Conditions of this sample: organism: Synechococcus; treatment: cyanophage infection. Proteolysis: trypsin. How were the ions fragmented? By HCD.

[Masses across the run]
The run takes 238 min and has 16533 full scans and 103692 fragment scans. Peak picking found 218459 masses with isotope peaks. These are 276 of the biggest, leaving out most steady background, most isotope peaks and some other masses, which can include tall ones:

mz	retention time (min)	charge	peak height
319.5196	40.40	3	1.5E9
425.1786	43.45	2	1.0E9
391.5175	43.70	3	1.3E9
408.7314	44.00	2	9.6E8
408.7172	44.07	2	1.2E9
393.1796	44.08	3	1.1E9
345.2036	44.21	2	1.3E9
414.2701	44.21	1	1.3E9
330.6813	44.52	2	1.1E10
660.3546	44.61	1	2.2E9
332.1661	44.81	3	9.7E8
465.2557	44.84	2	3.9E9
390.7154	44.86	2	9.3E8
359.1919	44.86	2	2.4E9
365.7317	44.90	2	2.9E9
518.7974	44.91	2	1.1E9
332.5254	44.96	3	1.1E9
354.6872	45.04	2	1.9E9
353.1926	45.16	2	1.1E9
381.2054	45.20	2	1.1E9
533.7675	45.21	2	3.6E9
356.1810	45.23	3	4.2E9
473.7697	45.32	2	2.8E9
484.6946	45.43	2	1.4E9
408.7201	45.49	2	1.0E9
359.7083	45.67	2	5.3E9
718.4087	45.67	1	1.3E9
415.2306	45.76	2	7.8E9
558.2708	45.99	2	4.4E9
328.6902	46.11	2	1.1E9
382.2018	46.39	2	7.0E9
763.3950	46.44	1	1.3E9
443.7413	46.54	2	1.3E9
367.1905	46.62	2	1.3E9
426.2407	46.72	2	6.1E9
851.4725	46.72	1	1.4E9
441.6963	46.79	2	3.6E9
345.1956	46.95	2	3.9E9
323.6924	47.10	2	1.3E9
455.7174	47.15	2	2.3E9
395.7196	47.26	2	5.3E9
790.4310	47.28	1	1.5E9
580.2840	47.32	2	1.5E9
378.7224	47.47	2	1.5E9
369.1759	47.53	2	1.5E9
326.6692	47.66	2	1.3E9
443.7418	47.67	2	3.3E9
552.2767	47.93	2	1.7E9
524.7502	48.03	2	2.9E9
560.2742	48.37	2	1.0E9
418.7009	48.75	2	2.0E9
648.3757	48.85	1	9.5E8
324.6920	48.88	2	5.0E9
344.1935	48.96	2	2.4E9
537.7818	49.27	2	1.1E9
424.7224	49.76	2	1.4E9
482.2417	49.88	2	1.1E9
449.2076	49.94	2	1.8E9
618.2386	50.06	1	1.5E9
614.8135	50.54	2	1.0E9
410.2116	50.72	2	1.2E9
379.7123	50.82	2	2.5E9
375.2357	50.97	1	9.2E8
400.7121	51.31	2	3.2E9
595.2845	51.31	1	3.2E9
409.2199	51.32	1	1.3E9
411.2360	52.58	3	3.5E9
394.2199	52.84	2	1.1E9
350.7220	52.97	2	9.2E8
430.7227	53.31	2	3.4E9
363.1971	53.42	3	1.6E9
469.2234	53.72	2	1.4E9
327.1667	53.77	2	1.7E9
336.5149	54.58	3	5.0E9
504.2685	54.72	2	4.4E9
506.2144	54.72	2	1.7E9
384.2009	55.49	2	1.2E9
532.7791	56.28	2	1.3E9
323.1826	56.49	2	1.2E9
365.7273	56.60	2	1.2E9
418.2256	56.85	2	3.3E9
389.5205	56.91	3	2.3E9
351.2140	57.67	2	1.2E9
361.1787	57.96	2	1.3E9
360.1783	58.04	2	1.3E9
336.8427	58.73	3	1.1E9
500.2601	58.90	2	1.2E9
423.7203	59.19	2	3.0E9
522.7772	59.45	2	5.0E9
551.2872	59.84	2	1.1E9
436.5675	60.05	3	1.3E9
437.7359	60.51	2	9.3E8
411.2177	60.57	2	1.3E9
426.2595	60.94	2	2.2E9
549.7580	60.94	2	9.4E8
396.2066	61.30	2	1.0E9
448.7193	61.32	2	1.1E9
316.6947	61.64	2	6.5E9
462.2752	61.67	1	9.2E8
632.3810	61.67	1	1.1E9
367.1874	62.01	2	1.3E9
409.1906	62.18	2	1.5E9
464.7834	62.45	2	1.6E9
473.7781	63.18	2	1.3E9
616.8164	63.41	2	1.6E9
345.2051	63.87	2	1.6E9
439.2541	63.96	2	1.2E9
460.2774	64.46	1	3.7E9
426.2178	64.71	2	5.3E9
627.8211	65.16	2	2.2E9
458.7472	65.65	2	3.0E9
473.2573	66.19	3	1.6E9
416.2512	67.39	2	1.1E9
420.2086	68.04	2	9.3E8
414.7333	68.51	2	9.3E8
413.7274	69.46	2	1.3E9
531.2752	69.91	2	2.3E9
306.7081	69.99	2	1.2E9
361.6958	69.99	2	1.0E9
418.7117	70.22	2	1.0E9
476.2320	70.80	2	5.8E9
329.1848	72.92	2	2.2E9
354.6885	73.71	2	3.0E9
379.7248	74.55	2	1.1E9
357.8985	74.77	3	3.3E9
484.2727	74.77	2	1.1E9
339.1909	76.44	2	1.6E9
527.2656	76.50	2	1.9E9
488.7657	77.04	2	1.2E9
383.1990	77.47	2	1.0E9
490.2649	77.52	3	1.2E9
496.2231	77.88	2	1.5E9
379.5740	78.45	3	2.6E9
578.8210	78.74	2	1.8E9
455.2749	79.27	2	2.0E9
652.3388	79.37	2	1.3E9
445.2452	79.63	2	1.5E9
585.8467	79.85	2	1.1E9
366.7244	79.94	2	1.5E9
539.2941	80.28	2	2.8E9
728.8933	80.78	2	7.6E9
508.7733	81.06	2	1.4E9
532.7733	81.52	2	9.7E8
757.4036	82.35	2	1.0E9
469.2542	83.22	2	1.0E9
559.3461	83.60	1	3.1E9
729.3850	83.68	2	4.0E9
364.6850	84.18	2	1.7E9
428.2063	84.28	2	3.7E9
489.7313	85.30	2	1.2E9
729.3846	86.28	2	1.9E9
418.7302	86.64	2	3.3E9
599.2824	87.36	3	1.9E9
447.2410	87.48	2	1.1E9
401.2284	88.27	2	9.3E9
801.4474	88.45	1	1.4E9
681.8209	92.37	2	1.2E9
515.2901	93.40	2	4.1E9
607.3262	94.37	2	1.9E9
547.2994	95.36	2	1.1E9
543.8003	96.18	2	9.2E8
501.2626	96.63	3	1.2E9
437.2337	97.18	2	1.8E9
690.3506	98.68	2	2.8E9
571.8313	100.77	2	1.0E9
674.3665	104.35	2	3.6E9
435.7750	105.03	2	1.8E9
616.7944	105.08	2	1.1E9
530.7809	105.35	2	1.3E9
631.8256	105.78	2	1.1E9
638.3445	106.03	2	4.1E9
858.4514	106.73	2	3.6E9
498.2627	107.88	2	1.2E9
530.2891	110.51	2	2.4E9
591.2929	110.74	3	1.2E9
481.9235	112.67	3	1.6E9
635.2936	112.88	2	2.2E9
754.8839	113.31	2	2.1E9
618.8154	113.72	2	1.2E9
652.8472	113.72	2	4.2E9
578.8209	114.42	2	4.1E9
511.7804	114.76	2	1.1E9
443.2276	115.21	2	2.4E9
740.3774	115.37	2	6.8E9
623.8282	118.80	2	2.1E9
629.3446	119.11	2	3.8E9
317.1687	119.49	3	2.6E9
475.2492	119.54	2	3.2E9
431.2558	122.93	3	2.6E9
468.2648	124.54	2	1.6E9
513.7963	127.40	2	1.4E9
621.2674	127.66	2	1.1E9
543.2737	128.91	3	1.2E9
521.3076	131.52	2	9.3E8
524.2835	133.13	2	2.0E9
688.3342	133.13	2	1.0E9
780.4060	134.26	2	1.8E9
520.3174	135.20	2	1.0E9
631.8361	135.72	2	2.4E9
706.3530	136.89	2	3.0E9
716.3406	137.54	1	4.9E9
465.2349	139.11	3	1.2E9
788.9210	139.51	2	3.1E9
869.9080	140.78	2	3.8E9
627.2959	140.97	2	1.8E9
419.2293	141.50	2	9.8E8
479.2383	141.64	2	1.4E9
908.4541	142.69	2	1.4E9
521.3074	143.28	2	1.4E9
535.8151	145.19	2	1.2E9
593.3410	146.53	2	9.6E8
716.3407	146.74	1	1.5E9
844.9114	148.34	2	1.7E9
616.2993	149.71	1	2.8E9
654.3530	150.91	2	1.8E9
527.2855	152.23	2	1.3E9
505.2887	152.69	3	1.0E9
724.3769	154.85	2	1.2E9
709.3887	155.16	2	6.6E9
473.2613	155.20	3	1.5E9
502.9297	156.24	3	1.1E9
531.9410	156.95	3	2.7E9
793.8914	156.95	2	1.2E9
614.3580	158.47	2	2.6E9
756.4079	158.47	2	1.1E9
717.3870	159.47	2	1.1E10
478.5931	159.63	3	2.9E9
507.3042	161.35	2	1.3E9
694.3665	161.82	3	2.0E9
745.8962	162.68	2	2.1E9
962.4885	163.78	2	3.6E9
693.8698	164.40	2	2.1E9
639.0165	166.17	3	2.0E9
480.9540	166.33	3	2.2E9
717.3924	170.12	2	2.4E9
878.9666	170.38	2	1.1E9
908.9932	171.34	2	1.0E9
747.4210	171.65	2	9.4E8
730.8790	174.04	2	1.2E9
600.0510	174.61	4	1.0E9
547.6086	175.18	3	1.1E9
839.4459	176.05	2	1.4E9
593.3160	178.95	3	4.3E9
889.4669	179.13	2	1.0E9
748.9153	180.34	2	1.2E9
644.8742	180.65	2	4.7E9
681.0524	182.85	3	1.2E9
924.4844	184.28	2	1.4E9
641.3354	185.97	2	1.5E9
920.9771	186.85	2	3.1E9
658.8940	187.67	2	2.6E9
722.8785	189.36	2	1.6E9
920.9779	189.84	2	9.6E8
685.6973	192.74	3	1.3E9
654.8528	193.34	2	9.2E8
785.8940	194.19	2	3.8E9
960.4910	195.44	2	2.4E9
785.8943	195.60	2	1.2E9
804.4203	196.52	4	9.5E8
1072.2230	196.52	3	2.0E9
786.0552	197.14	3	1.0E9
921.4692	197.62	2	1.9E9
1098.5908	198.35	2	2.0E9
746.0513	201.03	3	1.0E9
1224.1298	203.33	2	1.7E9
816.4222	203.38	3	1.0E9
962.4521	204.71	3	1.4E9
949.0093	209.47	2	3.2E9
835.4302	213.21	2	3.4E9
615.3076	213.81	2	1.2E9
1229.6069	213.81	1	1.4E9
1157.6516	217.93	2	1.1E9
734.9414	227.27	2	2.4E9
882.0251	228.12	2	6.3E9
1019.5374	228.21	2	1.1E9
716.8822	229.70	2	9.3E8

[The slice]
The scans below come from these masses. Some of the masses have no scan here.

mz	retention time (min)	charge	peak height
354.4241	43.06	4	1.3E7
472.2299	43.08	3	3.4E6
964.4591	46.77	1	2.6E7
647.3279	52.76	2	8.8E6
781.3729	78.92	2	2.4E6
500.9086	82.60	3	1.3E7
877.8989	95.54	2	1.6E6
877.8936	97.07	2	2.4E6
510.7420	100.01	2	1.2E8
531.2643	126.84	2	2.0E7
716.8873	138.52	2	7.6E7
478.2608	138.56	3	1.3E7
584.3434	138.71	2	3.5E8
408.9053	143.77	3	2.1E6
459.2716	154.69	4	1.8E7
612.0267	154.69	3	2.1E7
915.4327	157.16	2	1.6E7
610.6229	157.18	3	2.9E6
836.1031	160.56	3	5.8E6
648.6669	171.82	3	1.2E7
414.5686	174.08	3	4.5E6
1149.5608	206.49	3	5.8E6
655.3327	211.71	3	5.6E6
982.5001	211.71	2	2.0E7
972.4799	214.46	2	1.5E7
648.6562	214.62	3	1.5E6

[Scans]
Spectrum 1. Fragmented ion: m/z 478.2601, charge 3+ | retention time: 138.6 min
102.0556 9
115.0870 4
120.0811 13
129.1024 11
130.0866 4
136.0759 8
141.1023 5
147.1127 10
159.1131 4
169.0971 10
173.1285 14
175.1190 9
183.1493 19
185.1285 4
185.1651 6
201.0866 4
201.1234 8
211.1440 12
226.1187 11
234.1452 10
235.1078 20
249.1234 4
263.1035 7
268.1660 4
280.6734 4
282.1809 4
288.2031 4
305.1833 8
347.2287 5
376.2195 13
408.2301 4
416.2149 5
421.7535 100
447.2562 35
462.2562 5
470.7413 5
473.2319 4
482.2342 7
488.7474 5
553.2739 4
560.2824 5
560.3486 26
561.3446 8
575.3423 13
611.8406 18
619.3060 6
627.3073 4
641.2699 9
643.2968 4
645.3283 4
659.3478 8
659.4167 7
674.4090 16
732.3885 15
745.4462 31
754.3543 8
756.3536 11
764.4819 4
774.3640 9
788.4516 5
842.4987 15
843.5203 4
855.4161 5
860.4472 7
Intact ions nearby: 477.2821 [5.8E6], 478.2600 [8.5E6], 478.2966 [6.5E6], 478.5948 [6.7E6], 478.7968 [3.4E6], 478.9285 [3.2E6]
Candidate sequences:
* SGTQVTAEVIAAASK, probability 0.99
Identified fragments:
ion	m/z
y1 +K	147.1127
y2 +S	234.1452
y3 +A	305.1833
y4 +A	376.2195
y5 +A	447.2562
y6 +I	560.3486
y6++	280.6734
y7 +V	659.4167
y8 +E	788.4516
b5	473.2319
b7 +TA	645.3283
b8 +E	774.3640
y1-H2O	129.1024
y1-NH3	130.0866
b7-H2O	627.3073
b8-H2O	756.3536
b9-H2O	855.4161
imm E	102.0556
Looks chimeric with: LPAVIDLSK, 2+, precursor 478.30. Ions: b2 211.1440, b3 282.1809, y3 347.2287, y4 462.2562, y5 575.3423, y6 674.4090, y7 745.4462, y8 842.4987

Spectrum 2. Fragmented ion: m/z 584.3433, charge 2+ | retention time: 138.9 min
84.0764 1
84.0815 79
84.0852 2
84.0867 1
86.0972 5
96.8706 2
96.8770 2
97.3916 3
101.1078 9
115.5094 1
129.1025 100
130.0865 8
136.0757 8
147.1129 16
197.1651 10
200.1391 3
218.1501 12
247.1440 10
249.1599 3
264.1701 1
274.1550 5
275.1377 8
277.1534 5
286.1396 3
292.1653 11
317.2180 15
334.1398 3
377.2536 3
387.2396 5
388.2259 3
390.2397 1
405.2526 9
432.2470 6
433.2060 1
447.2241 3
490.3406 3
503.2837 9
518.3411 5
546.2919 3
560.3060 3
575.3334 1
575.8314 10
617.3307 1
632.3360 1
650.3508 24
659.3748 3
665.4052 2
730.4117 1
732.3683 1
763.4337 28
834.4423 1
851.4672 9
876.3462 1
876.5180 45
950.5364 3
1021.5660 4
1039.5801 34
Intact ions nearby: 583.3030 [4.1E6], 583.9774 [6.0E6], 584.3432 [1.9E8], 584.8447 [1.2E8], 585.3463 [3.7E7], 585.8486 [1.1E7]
Candidate sequences:
* KYLLFADVAK, probability 0.99
Identified fragments:
ion	m/z
y1 +K	147.1129
y2 +A	218.1501
y3 +V	317.2180
y4 +D	432.2470
y5 +A	503.2837
y6 +F	650.3508
y7 +L	763.4337
y8 +L	876.5180
y9 +Y	1039.5801
b2 +KY	292.1653
b3 +L	405.2526
b4 +L	518.3411
b5 +F	665.4052
b7 +AD	851.4672
b8 +V	950.5364
b9 +A	1021.5660
y1-H2O	129.1025
y1-NH3	130.0865
y2-H2O	200.1391
y6-H2O	632.3360
b2-H2O	274.1550
b2-NH3	275.1377
b3-H2O	387.2396
b3-NH3	388.2259
b7-NH3	834.4423
a1	101.1078
a2	264.1701
a3	377.2536
a4	490.3406
p-H2O++	575.3334
p-NH3++	575.8314
int YL-CO	249.1599
int YL	277.1534
int ADV	286.1396
int FAD	334.1398
int YLL	390.2397
int FADV	433.2060
int LFAD	447.2241
imm K-NH3	84.0815
imm L/I	86.0972
imm Y	136.0757

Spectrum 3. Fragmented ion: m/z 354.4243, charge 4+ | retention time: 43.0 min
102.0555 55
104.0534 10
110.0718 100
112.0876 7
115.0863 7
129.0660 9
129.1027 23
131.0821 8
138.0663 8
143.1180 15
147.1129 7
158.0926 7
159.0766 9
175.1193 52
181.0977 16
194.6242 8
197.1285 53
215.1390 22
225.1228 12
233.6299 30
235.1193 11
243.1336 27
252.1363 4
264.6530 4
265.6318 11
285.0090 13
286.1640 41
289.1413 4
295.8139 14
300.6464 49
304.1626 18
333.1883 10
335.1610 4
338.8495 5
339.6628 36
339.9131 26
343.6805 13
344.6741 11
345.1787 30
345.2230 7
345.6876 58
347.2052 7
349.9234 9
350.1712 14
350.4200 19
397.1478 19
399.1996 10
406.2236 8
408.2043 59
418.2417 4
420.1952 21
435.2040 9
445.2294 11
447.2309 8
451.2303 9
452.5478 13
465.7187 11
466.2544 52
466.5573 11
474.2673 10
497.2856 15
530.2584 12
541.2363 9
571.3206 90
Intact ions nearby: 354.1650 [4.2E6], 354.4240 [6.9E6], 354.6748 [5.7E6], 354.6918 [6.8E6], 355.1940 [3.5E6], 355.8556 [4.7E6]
Candidate sequences:
* RGRDDERPEER, probability 0.99
Identified fragments:
ion	m/z
y1 +R	175.1193
y2 +E	304.1626
y4 +PE	530.2584
y4++	265.6318
y5++ +R	343.6805
y6++ +E	408.2043
y7++ +D	465.7187
y10+++ +GRD	420.1952
b4++	243.1336
b5++ +D	300.6464
b7+++ +ER	295.8139
y1-NH3	158.0926
y6-H2O++	399.1996
p-H2O++++	349.9234
p-NH3++++	350.1712
imm E	102.0555
imm R-NH3	112.0876
p-NH3++++ iso1	350.4200

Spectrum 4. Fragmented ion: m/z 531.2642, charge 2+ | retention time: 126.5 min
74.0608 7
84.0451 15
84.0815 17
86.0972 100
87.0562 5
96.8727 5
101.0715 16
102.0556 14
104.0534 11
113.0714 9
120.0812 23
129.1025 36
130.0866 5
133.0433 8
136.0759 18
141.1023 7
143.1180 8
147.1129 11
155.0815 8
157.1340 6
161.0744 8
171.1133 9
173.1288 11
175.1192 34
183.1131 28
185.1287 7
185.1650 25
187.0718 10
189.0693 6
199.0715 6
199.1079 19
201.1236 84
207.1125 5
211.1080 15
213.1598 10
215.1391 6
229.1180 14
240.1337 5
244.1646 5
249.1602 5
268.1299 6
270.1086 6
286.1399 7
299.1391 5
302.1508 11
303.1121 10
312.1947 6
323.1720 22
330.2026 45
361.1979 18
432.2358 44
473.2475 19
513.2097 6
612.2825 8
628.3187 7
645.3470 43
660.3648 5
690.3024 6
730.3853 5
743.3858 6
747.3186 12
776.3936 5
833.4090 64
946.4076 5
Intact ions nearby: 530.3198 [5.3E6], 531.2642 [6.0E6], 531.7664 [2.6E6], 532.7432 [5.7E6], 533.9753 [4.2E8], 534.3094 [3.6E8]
Candidate sequences:
* EVGMNVAWR, probability 0.99
Identified fragments:
ion	m/z
y1 +R	175.1192
y2 +W	361.1979
y3 +A	432.2358
y5 +NV	645.3470
y6 +M	776.3936
y7 +G	833.4090
b2 +EV	229.1180
b3 +G	286.1399
y5-NH3	628.3187
b2-H2O	211.1080
b3-H2O	268.1299
b5-H2O	513.2097
b6-H2O	612.2825
a1	102.0556
a2	201.1236
int GMN	303.1121
imm E-H2O	84.0451
imm N	87.0562
imm M	104.0534

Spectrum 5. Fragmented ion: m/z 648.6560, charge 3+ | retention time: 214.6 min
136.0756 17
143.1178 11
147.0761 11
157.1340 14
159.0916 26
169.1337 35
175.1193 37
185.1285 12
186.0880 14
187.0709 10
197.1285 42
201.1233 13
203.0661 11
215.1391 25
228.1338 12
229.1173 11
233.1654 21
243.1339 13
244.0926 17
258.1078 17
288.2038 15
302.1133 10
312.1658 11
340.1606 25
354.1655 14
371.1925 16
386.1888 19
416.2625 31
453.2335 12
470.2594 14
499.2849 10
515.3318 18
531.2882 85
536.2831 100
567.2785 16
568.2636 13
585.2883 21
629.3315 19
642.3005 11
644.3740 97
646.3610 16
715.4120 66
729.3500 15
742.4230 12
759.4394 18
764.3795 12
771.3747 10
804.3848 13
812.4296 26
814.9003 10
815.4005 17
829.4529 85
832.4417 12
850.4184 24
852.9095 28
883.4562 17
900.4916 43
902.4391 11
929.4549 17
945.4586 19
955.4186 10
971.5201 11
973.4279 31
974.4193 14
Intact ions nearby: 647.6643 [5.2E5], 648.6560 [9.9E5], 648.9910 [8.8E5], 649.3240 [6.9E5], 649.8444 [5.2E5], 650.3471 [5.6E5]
Candidate sequences:
* QELVDWSDAANALDQLR, probability 0.99
Identified fragments:
ion	m/z
y1 +R	175.1193
y2 +L	288.2038
y3 +Q	416.2625
y4 +D	531.2882
y5 +L	644.3740
y6 +A	715.4120
y7 +N	829.4529
y8 +A	900.4916
y9 +A	971.5201
b2 +QE	258.1078
b3 +L	371.1925
b4 +V	470.2594
b5 +D	585.2883
b6 +W	771.3747
b8 +SD	973.4279
y7-NH3	812.4296
y8-NH3	883.4562
b3-NH3	354.1655
b4-NH3	453.2335
b5-H2O	567.2785
b5-NH3	568.2636
b8-H2O	955.4186
int AL-CO	157.1340
int AL	185.1285
int AN	186.0880
int DA	187.0709
int LD-CO	201.1233
int SD	203.0661
int EL-CO	215.1391
int LD	229.1173
int EL	243.1339
int DQ	244.0926
int DW	302.1133
imm W	159.0916

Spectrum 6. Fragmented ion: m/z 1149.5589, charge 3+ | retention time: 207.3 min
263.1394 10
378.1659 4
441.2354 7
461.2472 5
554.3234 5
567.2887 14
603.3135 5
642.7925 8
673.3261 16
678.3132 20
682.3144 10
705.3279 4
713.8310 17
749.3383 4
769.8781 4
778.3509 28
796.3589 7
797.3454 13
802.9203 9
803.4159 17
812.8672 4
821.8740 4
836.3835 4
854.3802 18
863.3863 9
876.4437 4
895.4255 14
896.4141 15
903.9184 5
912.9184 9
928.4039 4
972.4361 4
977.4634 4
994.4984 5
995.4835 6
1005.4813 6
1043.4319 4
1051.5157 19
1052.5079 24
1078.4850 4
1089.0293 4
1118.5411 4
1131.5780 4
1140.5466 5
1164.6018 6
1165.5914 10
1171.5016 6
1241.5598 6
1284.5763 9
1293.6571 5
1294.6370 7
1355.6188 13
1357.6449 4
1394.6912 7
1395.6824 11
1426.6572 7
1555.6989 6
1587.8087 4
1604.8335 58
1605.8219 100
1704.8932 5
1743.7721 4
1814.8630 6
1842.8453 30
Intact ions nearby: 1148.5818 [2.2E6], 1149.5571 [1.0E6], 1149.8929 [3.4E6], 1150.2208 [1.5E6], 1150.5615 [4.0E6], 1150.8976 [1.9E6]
Candidate sequences:
* AEC(+57.02)RPQWDQLAAESTVPITELGVVNDGSTFR, probability 0.99
Identified fragments:
ion	m/z
y5	567.2887
y6 +D	682.3144
y7 +N	796.3589
y8 +V	895.4255
y9 +V	994.4984
y10 +G	1051.5157
y11 +L	1164.6018
y12 +E	1293.6571
y13 +T	1394.6912
y15 +PI	1604.8335
y15++	802.9203
b7	928.4039
b8 +D	1043.4319
b9 +Q	1171.5016
b10 +L	1284.5763
b10++	642.7925
b11 +A	1355.6188
b11++	678.3132
b12 +A	1426.6572
b12++	713.8310
b13 +E	1555.6989
b13++	778.3509
b14++ +S	821.8740
b15 +T	1743.7721
b16 +V	1842.8453
y9-NH3	977.4634
y15-NH3	1587.8087
b14-H2O++	812.8672
b15-H2O++	863.3863
b16-H2O++	912.9184
int PITE	441.2354
y13 iso1	1395.6824

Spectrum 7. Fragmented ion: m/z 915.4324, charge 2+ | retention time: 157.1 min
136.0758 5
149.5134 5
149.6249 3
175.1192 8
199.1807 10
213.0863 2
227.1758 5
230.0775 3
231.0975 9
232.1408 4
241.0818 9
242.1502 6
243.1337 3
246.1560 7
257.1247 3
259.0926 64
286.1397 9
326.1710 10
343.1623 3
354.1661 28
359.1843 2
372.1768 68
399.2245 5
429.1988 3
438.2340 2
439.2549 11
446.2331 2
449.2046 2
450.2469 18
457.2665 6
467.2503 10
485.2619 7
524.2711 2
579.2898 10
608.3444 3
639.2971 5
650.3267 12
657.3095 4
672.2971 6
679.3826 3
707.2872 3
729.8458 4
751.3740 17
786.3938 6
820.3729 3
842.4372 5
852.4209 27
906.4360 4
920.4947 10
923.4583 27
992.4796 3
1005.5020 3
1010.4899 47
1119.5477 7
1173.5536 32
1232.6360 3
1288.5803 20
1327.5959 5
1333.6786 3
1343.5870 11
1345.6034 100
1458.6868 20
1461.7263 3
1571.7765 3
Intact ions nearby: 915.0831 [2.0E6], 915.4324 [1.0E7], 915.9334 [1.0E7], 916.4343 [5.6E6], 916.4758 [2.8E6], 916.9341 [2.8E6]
Candidate sequences:
* EELIGDYSATTAEGFAR, probability 0.99
Identified fragments:
ion	m/z
y1 +R	175.1192
y2 +A	246.1560
y4 +GF	450.2469
y5 +E	579.2898
y6 +A	650.3267
y7 +T	751.3740
y8 +T	852.4209
y9 +A	923.4583
y10 +S	1010.4899
y11 +Y	1173.5536
y12 +D	1288.5803
y13 +G	1345.6034
y14 +I	1458.6868
y14++	729.8458
y15 +L	1571.7765
y15++	786.3938
b2 +EE	259.0926
b3 +L	372.1768
b4 +I	485.2619
b6 +GD	657.3095
b7 +Y	820.3729
y10-H2O	992.4796
y13-H2O	1327.5959
b2-H2O	241.0818
b3-H2O	354.1661
b4-H2O	467.2503
b5-H2O	524.2711
b6-H2O	639.2971
a2	231.0975
a4	457.2665
int LI-CO	199.1807
int LI	227.1758
int EL	243.1337
int IGD	286.1397
int LIGD	399.2245
int IGDY	449.2046
imm Y	136.0758

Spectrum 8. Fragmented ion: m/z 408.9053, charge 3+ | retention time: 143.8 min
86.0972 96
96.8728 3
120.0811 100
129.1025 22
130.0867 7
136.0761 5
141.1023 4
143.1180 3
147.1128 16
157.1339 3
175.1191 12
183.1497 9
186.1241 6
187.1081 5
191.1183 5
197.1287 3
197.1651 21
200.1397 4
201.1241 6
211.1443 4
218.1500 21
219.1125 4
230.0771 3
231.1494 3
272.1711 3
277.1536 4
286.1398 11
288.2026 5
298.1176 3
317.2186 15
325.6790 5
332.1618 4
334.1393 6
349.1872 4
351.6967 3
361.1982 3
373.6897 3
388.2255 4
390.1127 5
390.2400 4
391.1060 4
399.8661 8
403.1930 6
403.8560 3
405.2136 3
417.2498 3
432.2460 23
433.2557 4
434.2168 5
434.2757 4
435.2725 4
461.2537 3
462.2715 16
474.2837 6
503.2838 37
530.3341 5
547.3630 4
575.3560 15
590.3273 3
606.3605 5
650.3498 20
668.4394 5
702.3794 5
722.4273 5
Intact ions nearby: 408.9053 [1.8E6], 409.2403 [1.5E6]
Relative to scan 2, this peptide measures about 57.02 Da heavier. Recurring here: scan 2's y1, y2, y3, y4, y5 and y6. Moved by the same mass: that scan's b2 to 349.1872, b3 to 462.2715, b4 to 575.3560, b5 to 722.4273.
Candidate sequences:
* (+57.02)-KYLLFADVAK, probability 0.60
* K(+57.02)YLLFADVAK, probability 0.25
Identified fragments (first sequence):
ion	m/z
y1 +K	147.1128
y2 +A	218.1500
y3 +V	317.2186
y4 +D	432.2460
y5 +A	503.2838
y6 +F	650.3498
y6++	325.6790
b1 +(+57.02)-K	186.1241
b2 +Y	349.1872
b3 +L	462.2715
b4 +L	575.3560
b5 +F	722.4273
y1-H2O	129.1025
y1-NH3	130.0867
y2-H2O	200.1397
y2-NH3	201.1241
b2-NH3	332.1618
b6-H2O++	388.2255
a3	434.2757
a4	547.3630
int FA-CO	191.1183
int FA	219.1125
int YL	277.1536
int ADV	286.1398
int FAD	334.1393
int YLL	390.2400
imm L/I	86.0972
imm F	120.0811
imm Y	136.0761

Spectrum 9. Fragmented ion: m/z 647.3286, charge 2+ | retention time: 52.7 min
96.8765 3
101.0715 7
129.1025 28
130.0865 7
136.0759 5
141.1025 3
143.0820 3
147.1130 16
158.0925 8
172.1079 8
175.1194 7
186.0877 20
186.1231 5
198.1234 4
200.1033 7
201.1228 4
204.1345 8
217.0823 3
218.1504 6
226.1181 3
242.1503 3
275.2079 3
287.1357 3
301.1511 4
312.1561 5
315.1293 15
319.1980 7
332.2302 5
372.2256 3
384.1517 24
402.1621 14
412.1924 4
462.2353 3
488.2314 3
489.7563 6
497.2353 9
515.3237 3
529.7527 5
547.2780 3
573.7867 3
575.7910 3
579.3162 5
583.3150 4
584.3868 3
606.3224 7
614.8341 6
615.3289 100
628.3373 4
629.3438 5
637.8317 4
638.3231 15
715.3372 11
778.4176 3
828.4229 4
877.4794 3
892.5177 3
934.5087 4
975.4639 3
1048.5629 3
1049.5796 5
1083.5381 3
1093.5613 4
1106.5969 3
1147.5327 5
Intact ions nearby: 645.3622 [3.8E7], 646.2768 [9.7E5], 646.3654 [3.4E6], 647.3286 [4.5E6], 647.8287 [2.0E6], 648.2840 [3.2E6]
Candidate sequences:
* LSDRQDLM(+15.99)TAK, probability 0.99
Identified fragments:
ion	m/z
y1 +K	147.1130
y2 +A	218.1504
y3 +T	319.1980
y5 +LM(+15.99)	579.3162
y8++ +RQD	489.7563
b2 +LS	201.1228
b6	715.3372
b7 +L	828.4229
b8 +M(+15.99)	975.4639
b8++	488.2314
b10 +TA	1147.5327
y1-H2O	129.1025
y1-NH3	130.0865
b9-H2O++	529.7527
b10-CH4SO	1083.5381
p-CH4SO++	615.3289
p-H2O++	638.3231
imm Q	101.0715

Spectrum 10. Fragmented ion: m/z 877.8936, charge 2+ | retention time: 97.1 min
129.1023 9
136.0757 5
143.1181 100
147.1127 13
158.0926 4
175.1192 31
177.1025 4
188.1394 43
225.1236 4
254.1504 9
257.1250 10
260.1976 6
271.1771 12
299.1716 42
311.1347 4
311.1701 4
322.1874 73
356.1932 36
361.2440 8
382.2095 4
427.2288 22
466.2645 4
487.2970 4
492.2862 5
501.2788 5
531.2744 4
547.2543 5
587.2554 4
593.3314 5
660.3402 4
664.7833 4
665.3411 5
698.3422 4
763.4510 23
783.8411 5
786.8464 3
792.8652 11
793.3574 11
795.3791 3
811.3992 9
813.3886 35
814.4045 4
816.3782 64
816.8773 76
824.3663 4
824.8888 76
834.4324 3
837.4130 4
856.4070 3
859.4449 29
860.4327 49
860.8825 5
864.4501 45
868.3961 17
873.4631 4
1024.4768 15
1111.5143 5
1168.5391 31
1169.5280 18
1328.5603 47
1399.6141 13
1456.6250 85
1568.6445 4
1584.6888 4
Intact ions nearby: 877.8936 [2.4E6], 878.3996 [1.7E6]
Candidate sequences:
* (+57.02)-LQGAC(+57.02)GSC(+57.02)PSSTMTLK, probability 0.90
Identified fragments:
ion	m/z
y1 +K	147.1127
y2 +L	260.1976
y3 +T	361.2440
y4 +M	492.2862
y5 +T	593.3314
y8 +PSS	864.4501
y9 +C(+57.02)	1024.4768
y10 +S	1111.5143
y11 +G	1168.5391
y12 +C(+57.02)	1328.5603
y12++	664.7833
y13 +A	1399.6141
y14 +G	1456.6250
y15 +Q	1584.6888
b2 +(+57.02)-LQ	299.1716
b3 +G	356.1932
b4 +A	427.2288
b5 +C(+57.02)	587.2554
y1-H2O	129.1023
y10-H2O++	547.2543
y15-H2O++	783.8411
a1	143.1181
a2	271.1771
int QGA	257.1250

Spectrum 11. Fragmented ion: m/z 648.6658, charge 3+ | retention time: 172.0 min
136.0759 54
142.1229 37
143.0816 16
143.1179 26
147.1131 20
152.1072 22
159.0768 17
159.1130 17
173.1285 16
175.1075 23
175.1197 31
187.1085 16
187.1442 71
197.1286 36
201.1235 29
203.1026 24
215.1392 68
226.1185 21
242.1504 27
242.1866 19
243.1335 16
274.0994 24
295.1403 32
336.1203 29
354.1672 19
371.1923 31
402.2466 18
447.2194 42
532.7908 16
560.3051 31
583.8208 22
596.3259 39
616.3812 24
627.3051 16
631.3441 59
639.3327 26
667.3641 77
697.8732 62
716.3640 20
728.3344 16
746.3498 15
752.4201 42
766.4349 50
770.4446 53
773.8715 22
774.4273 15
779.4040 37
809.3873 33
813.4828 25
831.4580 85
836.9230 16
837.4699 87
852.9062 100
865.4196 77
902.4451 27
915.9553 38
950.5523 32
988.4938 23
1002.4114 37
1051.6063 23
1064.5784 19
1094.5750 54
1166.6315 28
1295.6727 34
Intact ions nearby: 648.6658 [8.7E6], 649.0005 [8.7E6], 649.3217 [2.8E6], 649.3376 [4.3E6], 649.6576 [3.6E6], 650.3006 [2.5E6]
Candidate sequences:
* LTGDYVEDTIAVAH(+57.02)NLR, probability 0.90
Identified fragments:
ion	m/z
y1 +R	175.1197
y3 +NL	402.2466
y4 +H(+57.02)	596.3259
y5 +A	667.3641
y6 +V	766.4349
y7 +A	837.4699
y8 +I	950.5523
y9 +T	1051.6063
y10 +D	1166.6315
y10++	583.8208
y11 +E	1295.6727
y12++ +V	697.8732
y13++ +Y	779.4040
y14++ +D	836.9230
y15++ +G	865.4196
y16++ +T	915.9553
b2 +LT	215.1392
y11-H2O++	639.3327
b2-H2O	197.1286
a2	187.1442
int TG	159.0768
int AVA	242.1504
int GDY	336.1203
imm Y	136.0759

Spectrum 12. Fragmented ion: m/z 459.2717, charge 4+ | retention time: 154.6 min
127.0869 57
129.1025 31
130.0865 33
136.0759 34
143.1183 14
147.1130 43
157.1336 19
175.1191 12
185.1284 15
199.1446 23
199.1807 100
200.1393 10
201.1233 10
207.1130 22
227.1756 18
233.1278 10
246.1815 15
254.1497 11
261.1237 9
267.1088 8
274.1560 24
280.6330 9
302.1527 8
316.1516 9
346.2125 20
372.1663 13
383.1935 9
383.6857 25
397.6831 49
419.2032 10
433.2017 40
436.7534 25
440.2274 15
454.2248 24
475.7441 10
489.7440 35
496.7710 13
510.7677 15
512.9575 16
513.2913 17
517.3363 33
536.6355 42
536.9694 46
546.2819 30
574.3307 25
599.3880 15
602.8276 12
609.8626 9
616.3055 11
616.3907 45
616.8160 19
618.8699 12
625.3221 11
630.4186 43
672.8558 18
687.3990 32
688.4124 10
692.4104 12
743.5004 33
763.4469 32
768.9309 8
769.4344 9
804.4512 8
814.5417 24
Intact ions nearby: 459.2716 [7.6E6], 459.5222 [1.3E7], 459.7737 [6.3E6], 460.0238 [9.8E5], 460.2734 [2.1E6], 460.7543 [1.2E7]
Candidate sequences:
* LIAYHEVGHALIGTLVK, probability 0.99
Identified fragments:
ion	m/z
y1 +K	147.1130
y2 +V	246.1815
y5 +GTL	517.3363
y6 +I	630.4186
y7 +L	743.5004
y8 +A	814.5417
y12++	618.8699
y13++ +H	687.3990
y14++ +Y	768.9309
y14+++	512.9575
y15++ +A	804.4512
y15+++	536.6355
y16+++ +I	574.3307
b2 +LI	227.1756
b9++	510.7677
b10++ +A	546.2819
b11++ +L	602.8276
y1-H2O	129.1025
y1-NH3	130.0865
y12-H2O++	609.8626
a2	199.1807
int IA-CO	157.1336
int IA	185.1284
int HE	267.1088
int AYH	372.1663
imm Y	136.0759
y14+++ iso1	513.2913
y15+++ iso1	536.9694
y14++ iso1	769.4344

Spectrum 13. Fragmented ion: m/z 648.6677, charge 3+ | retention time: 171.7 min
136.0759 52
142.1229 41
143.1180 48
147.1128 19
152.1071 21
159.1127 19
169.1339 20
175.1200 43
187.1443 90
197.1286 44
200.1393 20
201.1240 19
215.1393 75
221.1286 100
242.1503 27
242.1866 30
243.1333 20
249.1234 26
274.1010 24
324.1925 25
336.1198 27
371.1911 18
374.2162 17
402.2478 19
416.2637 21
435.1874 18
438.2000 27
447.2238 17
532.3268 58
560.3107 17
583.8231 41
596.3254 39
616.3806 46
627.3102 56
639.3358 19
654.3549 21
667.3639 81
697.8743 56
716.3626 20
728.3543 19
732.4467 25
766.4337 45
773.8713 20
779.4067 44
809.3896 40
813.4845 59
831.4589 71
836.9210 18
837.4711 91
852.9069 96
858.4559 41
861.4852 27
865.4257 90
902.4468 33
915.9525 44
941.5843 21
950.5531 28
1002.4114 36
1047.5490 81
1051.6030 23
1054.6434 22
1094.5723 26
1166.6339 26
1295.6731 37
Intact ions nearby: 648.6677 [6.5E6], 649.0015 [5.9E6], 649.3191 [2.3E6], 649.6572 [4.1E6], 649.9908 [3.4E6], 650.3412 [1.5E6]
Same precursor as scan 11 and at about the same time. Recurring here: that scan's y10, y10++, y11, y12++, y13++, y14++, y15++ and y16++.
Candidate sequences:
* LTGDYVEDTIAVAH(+57.02)NLR, probability 0.90
Identified fragments:
ion	m/z
y1 +R	175.1200
y3 +NL	402.2478
y4 +H(+57.02)	596.3254
y5 +A	667.3639
y6 +V	766.4337
y7 +A	837.4711
y8 +I	950.5531
y9 +T	1051.6030
y10 +D	1166.6339
y10++	583.8231
y11 +E	1295.6731
y12++ +V	697.8743
y13++ +Y	779.4067
y14++ +D	836.9210
y15++ +G	865.4257
y16++ +T	915.9525
b2 +LT	215.1393
y11-H2O++	639.3358
b2-H2O	197.1286
a2	187.1443
int AVA	242.1503
int GDY	336.1198
int GDYV	435.1874
imm Y	136.0759

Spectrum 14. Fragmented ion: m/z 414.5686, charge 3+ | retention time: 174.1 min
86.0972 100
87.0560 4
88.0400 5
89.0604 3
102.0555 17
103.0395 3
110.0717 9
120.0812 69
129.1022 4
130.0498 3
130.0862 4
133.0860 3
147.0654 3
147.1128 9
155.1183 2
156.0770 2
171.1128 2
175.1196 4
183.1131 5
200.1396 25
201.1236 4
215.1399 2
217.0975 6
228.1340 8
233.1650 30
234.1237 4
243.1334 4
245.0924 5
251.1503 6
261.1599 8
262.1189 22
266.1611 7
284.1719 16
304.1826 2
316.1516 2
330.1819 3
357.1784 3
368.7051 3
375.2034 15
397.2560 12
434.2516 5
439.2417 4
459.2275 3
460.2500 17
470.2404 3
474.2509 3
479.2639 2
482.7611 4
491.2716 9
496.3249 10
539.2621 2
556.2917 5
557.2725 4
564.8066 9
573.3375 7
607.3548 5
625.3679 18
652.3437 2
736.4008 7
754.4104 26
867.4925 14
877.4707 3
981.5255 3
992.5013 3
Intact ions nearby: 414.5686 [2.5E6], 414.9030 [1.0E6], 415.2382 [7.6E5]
Candidate sequences:
* LFNLEEVLHK, probability 0.99
Identified fragments:
ion	m/z
y1 +K	147.1128
y2 +H	284.1719
y3 +L	397.2560
y4 +V	496.3249
y5 +E	625.3679
y6 +E	754.4104
y7 +L	867.4925
y7++	434.2516
y8++ +N	491.2716
y9++ +F	564.8066
b2 +LF	261.1599
b3 +N	375.2034
y1-H2O	129.1022
y1-NH3	130.0862
y2-H2O	266.1611
y5-H2O	607.3548
y5-H2O++	304.1826
y6-H2O	736.4008
y6-H2O++	368.7051
y8-NH3++	482.7611
y9-NH3++	556.2917
a2	233.1650
int NL-CO	200.1396
int LE-CO	215.1399
int NL	228.1340
int FN-CO	234.1237
int LE	243.1334
int LH	251.1503
int FN	262.1189
int NLE	357.1784
int EVLH	479.2639
imm L/I	86.0972
imm N	87.0560
imm E	102.0555
imm H	110.0717
imm F	120.0812

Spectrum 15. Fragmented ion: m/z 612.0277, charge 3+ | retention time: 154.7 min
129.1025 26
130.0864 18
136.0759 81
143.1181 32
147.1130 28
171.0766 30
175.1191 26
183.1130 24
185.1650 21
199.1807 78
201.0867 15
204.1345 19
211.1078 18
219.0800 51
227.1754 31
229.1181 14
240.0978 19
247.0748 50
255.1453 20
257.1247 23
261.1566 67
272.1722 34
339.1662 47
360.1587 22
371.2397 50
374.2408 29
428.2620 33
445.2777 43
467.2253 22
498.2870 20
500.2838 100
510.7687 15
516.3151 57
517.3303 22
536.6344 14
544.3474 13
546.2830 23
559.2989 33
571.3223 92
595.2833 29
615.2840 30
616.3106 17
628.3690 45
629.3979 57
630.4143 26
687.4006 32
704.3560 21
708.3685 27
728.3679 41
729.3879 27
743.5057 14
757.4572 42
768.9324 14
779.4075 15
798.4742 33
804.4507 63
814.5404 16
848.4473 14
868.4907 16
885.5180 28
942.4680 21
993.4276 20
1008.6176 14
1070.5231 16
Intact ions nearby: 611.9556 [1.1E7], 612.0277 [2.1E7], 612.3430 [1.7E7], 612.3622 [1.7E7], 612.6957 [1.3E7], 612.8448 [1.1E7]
The same neutral mass as scan 12, at another charge and at about the same time. The peaks in common include that scan's y5, y6, y7, y8, y13++, y14++, y15++ and y15+++.
Candidate sequences:
* LIAYHEVGHALIGTLVK, probability 0.95
Identified fragments:
ion	m/z
y1 +K	147.1130
y5	517.3303
y6 +I	630.4143
y7 +L	743.5057
y8 +A	814.5404
y10 +GH	1008.6176
y13++ +HEV	687.4006
y14++ +Y	768.9324
y15++ +A	804.4507
y15+++	536.6344
b2 +LI	227.1754
b9++	510.7687
b10++ +A	546.2830
y1-H2O	129.1025
y1-NH3	130.0864
b14-H2O++	729.3879
a2	199.1807
imm Y	136.0759

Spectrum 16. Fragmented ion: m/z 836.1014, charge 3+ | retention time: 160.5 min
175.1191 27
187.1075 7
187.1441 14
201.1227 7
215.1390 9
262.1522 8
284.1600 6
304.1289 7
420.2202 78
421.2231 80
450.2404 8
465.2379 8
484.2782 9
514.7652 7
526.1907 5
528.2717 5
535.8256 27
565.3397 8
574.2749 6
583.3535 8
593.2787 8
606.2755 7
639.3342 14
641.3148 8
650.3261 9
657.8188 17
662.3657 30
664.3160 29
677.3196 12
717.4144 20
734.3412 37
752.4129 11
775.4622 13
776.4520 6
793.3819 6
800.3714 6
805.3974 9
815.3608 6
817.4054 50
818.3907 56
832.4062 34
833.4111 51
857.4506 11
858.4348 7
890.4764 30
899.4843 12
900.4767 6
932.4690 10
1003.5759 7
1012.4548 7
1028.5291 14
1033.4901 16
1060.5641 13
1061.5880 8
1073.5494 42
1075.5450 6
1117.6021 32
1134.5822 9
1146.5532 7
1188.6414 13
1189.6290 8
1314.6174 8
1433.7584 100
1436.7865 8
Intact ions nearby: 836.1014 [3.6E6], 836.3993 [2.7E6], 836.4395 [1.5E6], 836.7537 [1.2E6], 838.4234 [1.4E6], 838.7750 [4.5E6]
Candidate sequences:
* HQQQAAPAPVSTTAGGIDLPGFVSR at M+1, probability 0.99
Identified fragments:
ion	m/z
y1 +R	175.1191
y2 +S	262.1522
y6	662.3657
y8 +DL	890.4764
y11 +GGI	1117.6021
y12 +A	1188.6414
b5	593.2787
b6 +A	664.3160
b8 +PA	832.4062
b9++ +P	465.2379
b10 +V	1028.5291
b10++	514.7652
b13-H2O++	650.3261
int PVS	284.1600
b8 iso1	833.4111

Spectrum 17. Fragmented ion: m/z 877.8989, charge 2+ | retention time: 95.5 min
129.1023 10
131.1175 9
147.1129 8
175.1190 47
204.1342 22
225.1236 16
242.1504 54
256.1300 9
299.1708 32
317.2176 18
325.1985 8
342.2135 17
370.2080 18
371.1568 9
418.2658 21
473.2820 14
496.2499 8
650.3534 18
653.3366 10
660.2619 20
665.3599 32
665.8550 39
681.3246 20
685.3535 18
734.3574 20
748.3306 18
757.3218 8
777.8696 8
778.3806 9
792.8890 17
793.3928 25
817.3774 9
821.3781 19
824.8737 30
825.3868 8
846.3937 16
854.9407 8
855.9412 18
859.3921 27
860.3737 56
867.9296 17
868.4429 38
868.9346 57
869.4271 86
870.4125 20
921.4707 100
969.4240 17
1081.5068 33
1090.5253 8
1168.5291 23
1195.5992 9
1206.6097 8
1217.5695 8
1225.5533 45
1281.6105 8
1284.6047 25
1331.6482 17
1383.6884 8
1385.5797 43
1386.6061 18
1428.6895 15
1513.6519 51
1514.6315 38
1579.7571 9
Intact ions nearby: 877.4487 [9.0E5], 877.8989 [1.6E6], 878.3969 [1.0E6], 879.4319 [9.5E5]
Candidate sequences: unassigned

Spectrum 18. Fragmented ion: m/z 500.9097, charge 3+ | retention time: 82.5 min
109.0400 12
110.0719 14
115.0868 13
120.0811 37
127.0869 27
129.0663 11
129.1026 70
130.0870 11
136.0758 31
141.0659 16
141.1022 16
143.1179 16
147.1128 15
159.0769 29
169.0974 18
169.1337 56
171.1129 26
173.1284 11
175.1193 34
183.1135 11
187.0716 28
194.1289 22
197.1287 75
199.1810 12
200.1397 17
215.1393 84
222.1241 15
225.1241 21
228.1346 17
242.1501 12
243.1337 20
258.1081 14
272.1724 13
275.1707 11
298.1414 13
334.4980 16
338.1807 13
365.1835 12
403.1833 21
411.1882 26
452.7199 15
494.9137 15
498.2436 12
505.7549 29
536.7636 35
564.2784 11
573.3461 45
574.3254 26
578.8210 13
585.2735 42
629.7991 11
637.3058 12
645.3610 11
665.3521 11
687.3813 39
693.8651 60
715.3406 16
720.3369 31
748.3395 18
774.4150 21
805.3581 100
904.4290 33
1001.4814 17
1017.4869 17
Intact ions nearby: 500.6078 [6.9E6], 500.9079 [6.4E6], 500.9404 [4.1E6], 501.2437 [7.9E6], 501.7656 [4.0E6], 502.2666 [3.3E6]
Candidate sequences:
* ELADAPVGYSGHER, probability 0.99
Identified fragments:
ion	m/z
y1 +R	175.1193
y4 +GHE	498.2436
y5 +S	585.2735
y6 +Y	748.3395
y7 +G	805.3581
y7++	403.1833
y8 +V	904.4290
y8++	452.7199
y9 +P	1001.4814
y10++ +A	536.7636
y12++ +AD	629.7991
b2 +EL	243.1337
b2-H2O	225.1241
b4-H2O	411.1882
a2	215.1393
int ADA	258.1081
imm H	110.0719
imm Y	136.0758

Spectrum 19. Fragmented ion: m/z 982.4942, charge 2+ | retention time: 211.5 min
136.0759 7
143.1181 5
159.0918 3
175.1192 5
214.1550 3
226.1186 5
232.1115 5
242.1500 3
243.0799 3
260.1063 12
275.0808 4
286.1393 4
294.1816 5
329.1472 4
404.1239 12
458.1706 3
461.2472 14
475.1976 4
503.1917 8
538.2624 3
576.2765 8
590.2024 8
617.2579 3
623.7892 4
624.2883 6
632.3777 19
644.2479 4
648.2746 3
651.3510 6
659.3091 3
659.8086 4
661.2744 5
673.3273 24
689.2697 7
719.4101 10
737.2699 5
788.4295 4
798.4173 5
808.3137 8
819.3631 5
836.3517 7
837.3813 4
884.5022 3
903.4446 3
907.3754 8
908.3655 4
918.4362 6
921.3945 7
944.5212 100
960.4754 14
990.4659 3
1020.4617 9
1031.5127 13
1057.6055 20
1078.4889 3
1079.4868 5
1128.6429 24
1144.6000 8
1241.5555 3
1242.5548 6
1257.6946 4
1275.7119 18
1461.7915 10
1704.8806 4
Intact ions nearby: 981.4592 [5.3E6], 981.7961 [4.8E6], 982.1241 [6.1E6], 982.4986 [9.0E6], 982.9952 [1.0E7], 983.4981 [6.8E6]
Candidate sequences:
* VC(+57.02)GGEWFALPQSPQLFK, probability 0.99
Identified fragments:
ion	m/z
y2 +FK	294.1816
y5 +PQL	632.3777
y6 +S	719.4101
y8 +PQ	944.5212
y9 +L	1057.6055
y10 +A	1128.6429
y11 +F	1275.7119
y12 +W	1461.7915
y15 +GGE	1704.8806
b2 +VC(+57.02)	260.1063
b5 +GGE	503.1917
b6 +W	689.2697
b8 +FA	907.3754
b9 +L	1020.4617
y11-H2O	1257.6946
a2	232.1115
a5	475.1976
a6	661.2744
int QL-CO	214.1550
int PQ	226.1186
int QL	242.1500
int C(+57.02)GG	275.0808
int C(+57.02)GGE	404.1239
int PQSPQ	538.2624
int PQSPQL	651.3510
imm W	159.0918

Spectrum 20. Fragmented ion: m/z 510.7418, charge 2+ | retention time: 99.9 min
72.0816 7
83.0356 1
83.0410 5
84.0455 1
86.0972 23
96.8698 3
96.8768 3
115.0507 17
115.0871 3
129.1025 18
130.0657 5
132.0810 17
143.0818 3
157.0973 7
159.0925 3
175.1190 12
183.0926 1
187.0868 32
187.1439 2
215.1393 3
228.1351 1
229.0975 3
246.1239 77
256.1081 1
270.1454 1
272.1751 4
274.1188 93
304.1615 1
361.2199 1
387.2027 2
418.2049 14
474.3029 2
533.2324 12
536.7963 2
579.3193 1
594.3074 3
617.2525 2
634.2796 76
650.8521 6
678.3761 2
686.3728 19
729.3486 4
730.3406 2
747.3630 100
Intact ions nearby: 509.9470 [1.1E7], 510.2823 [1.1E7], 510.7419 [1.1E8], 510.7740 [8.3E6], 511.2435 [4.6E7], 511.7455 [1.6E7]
Candidate sequences:
* SWITDNER, probability 0.99
Identified fragments:
ion	m/z
y1 +R	175.1190
y2 +E	304.1615
y3 +N	418.2049
y4 +D	533.2324
y5 +T	634.2796
y6 +I	747.3630
b2 +SW	274.1188
b3 +I	387.2027
y5-NH3	617.2525
y6-H2O	729.3486
y6-NH3	730.3406
b2-H2O	256.1081
a2	246.1239
int IT-CO	187.1439
int IT	215.1393
imm E-H2O	84.0455
imm L/I	86.0972
imm W	159.0925

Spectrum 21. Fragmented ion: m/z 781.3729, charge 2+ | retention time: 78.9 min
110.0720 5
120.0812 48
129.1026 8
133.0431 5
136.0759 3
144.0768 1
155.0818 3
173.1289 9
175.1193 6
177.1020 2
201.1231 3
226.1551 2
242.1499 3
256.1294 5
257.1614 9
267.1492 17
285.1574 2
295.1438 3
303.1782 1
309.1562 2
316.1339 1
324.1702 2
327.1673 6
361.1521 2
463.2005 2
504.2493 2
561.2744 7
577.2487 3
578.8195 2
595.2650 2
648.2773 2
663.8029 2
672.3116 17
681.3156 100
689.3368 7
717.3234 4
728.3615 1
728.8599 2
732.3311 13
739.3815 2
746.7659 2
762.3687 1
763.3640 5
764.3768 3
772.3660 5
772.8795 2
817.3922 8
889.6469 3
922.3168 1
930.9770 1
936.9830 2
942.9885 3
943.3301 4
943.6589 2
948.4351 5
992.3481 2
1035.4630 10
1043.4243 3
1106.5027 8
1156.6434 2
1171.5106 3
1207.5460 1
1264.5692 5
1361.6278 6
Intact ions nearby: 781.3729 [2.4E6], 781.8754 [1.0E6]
Candidate sequences:
* SLPGTASMQQGSNQR, probability 0.99
Identified fragments:
ion	m/z
y1 +R	175.1193
y2 +Q	303.1782
y4 +SN	504.2493
y5 +G	561.2744
y6 +Q	689.3368
y7 +Q	817.3922
y8 +M	948.4351
y9 +S	1035.4630
y10 +A	1106.5027
y11 +T	1207.5460
y12 +G	1264.5692
y13 +P	1361.6278
y13++	681.3156
b2 +SL	201.1231
y6-NH3	672.3116
y14-H2O++	728.8599
a2	173.1289
p-H2O++	772.3660
int PG	155.0818
int PGT	256.1294
int PGTA	327.1673

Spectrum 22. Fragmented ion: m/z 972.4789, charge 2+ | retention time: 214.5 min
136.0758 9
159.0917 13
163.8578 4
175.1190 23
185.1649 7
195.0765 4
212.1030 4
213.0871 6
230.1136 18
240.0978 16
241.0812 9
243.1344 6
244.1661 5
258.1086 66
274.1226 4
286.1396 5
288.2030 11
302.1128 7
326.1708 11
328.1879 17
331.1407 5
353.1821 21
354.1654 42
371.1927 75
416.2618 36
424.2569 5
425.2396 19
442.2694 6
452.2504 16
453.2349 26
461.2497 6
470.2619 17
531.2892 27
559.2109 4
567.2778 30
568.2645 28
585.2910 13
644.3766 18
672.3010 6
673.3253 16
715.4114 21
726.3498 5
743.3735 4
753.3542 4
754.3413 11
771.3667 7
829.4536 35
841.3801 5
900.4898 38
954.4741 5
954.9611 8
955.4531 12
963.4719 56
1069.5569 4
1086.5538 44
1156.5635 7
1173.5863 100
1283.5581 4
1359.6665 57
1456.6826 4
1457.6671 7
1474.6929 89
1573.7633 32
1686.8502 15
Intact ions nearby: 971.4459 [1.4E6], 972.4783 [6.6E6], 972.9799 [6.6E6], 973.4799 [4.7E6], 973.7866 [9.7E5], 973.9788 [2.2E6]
Same neutral mass as scan 5, in a different charge state and at about the same time. Recurring here: scan 5's y1, y2, y3, y4, y5, y6, y7 and y8.
Candidate sequences:
* QELVDWSDAANALDQLR, probability 0.99
Identified fragments:
ion	m/z
y1 +R	175.1190
y2 +L	288.2030
y3 +Q	416.2618
y4 +D	531.2892
y5 +L	644.3766
y6 +A	715.4114
y7 +N	829.4536
y8 +A	900.4898
y10 +DA	1086.5538
y11 +S	1173.5863
y12 +W	1359.6665
y13 +D	1474.6929
y14 +V	1573.7633
y15 +L	1686.8502
b2 +QE	258.1086
b3 +L	371.1927
b4 +V	470.2619
b5 +D	585.2910
b6 +W	771.3667
y11-NH3	1156.5635
y13-H2O	1456.6826
y13-NH3	1457.6671
b2-H2O	240.0978
b2-NH3	241.0812
b3-H2O	353.1821
b3-NH3	354.1654
b4-H2O	452.2504
b4-NH3	453.2349
b5-H2O	567.2778
b5-NH3	568.2645
b6-H2O	753.3542
b6-NH3	754.3413
b7-NH3	841.3801
b12-NH3	1283.5581
a2	230.1136
a4	442.2694
a6	743.3735
p-H2O++	963.4719
int EL	243.1344
int DW	302.1128
int LVD	328.1879
imm W	159.0917

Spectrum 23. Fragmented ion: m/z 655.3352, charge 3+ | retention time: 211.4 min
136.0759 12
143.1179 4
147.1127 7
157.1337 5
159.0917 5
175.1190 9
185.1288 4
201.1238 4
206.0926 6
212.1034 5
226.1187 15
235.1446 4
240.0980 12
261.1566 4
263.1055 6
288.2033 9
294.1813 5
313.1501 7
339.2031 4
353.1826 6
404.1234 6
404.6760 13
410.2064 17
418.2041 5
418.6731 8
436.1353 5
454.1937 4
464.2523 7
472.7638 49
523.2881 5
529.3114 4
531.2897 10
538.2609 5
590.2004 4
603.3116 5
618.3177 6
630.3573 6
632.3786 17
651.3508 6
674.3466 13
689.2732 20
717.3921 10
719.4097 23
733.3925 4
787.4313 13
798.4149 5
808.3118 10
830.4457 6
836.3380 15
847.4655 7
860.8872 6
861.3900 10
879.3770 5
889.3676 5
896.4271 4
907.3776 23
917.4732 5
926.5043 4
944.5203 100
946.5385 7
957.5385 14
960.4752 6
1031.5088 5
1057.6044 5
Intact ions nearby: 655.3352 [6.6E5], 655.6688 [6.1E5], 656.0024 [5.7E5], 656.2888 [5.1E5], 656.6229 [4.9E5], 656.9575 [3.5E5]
Same neutral mass as scan 19, at another charge and at about the same time. Shared peaks include that scan's b6, b8, y2, y5, y6, y8 and y9.
Candidate sequences:
* VC(+57.02)GGEWFALPQSPQLFK, probability 0.90
Identified fragments:
ion	m/z
y1 +K	147.1127
y2 +F	294.1813
y5 +PQL	632.3786
y6 +S	719.4097
y7 +Q	847.4655
y8 +P	944.5203
y8++	472.7638
y9 +L	1057.6044
y9++	529.3114
b6	689.2732
b7 +F	836.3380
b8 +A	907.3776
y7-NH3	830.4457
y8-H2O	926.5043
y8-NH3++	464.2523
b8-H2O	889.3676
a8	879.3770
int AL-CO	157.1337
int AL	185.1288
int PQ	226.1187
int PQS	313.1501
int LPQ	339.2031
int C(+57.02)GGE	404.1234
int PQSP	410.2064
int PQSPQ	538.2609
int PQSPQL	651.3508
imm W	159.0917

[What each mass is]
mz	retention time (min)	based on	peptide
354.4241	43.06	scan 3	RGRDDERPEER
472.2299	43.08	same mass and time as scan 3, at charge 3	RGRDDERPEER
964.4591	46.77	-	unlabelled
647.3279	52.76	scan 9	LSDRQDLM(+15.99)TAK
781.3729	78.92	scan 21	SLPGTASMQQGSNQR
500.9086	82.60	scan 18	ELADAPVGYSGHER
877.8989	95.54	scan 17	unlabelled
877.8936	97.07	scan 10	(+57.02)-LQGAC(+57.02)GSC(+57.02)PSSTMTLK
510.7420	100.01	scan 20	SWITDNER
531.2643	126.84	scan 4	EVGMNVAWR
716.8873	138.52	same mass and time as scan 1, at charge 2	SGTQVTAEVIAAASK
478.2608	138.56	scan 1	SGTQVTAEVIAAASK
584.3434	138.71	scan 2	KYLLFADVAK
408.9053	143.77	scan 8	(+57.02)-KYLLFADVAK (site uncertain)
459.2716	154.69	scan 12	LIAYHEVGHALIGTLVK
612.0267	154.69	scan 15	LIAYHEVGHALIGTLVK
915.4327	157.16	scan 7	EELIGDYSATTAEGFAR
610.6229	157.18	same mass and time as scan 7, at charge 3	EELIGDYSATTAEGFAR
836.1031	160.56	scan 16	HQQQAAPAPVSTTAGGIDLPGFVSR at M+1
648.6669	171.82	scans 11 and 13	LTGDYVEDTIAVAH(+57.02)NLR
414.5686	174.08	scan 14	LFNLEEVLHK
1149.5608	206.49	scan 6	AEC(+57.02)RPQWDQLAAESTVPITELGVVNDGSTFR
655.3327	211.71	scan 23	VC(+57.02)GGEWFALPQSPQLFK
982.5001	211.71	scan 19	VC(+57.02)GGEWFALPQSPQLFK
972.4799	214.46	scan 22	QELVDWSDAANALDQLR
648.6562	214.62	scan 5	QELVDWSDAANALDQLR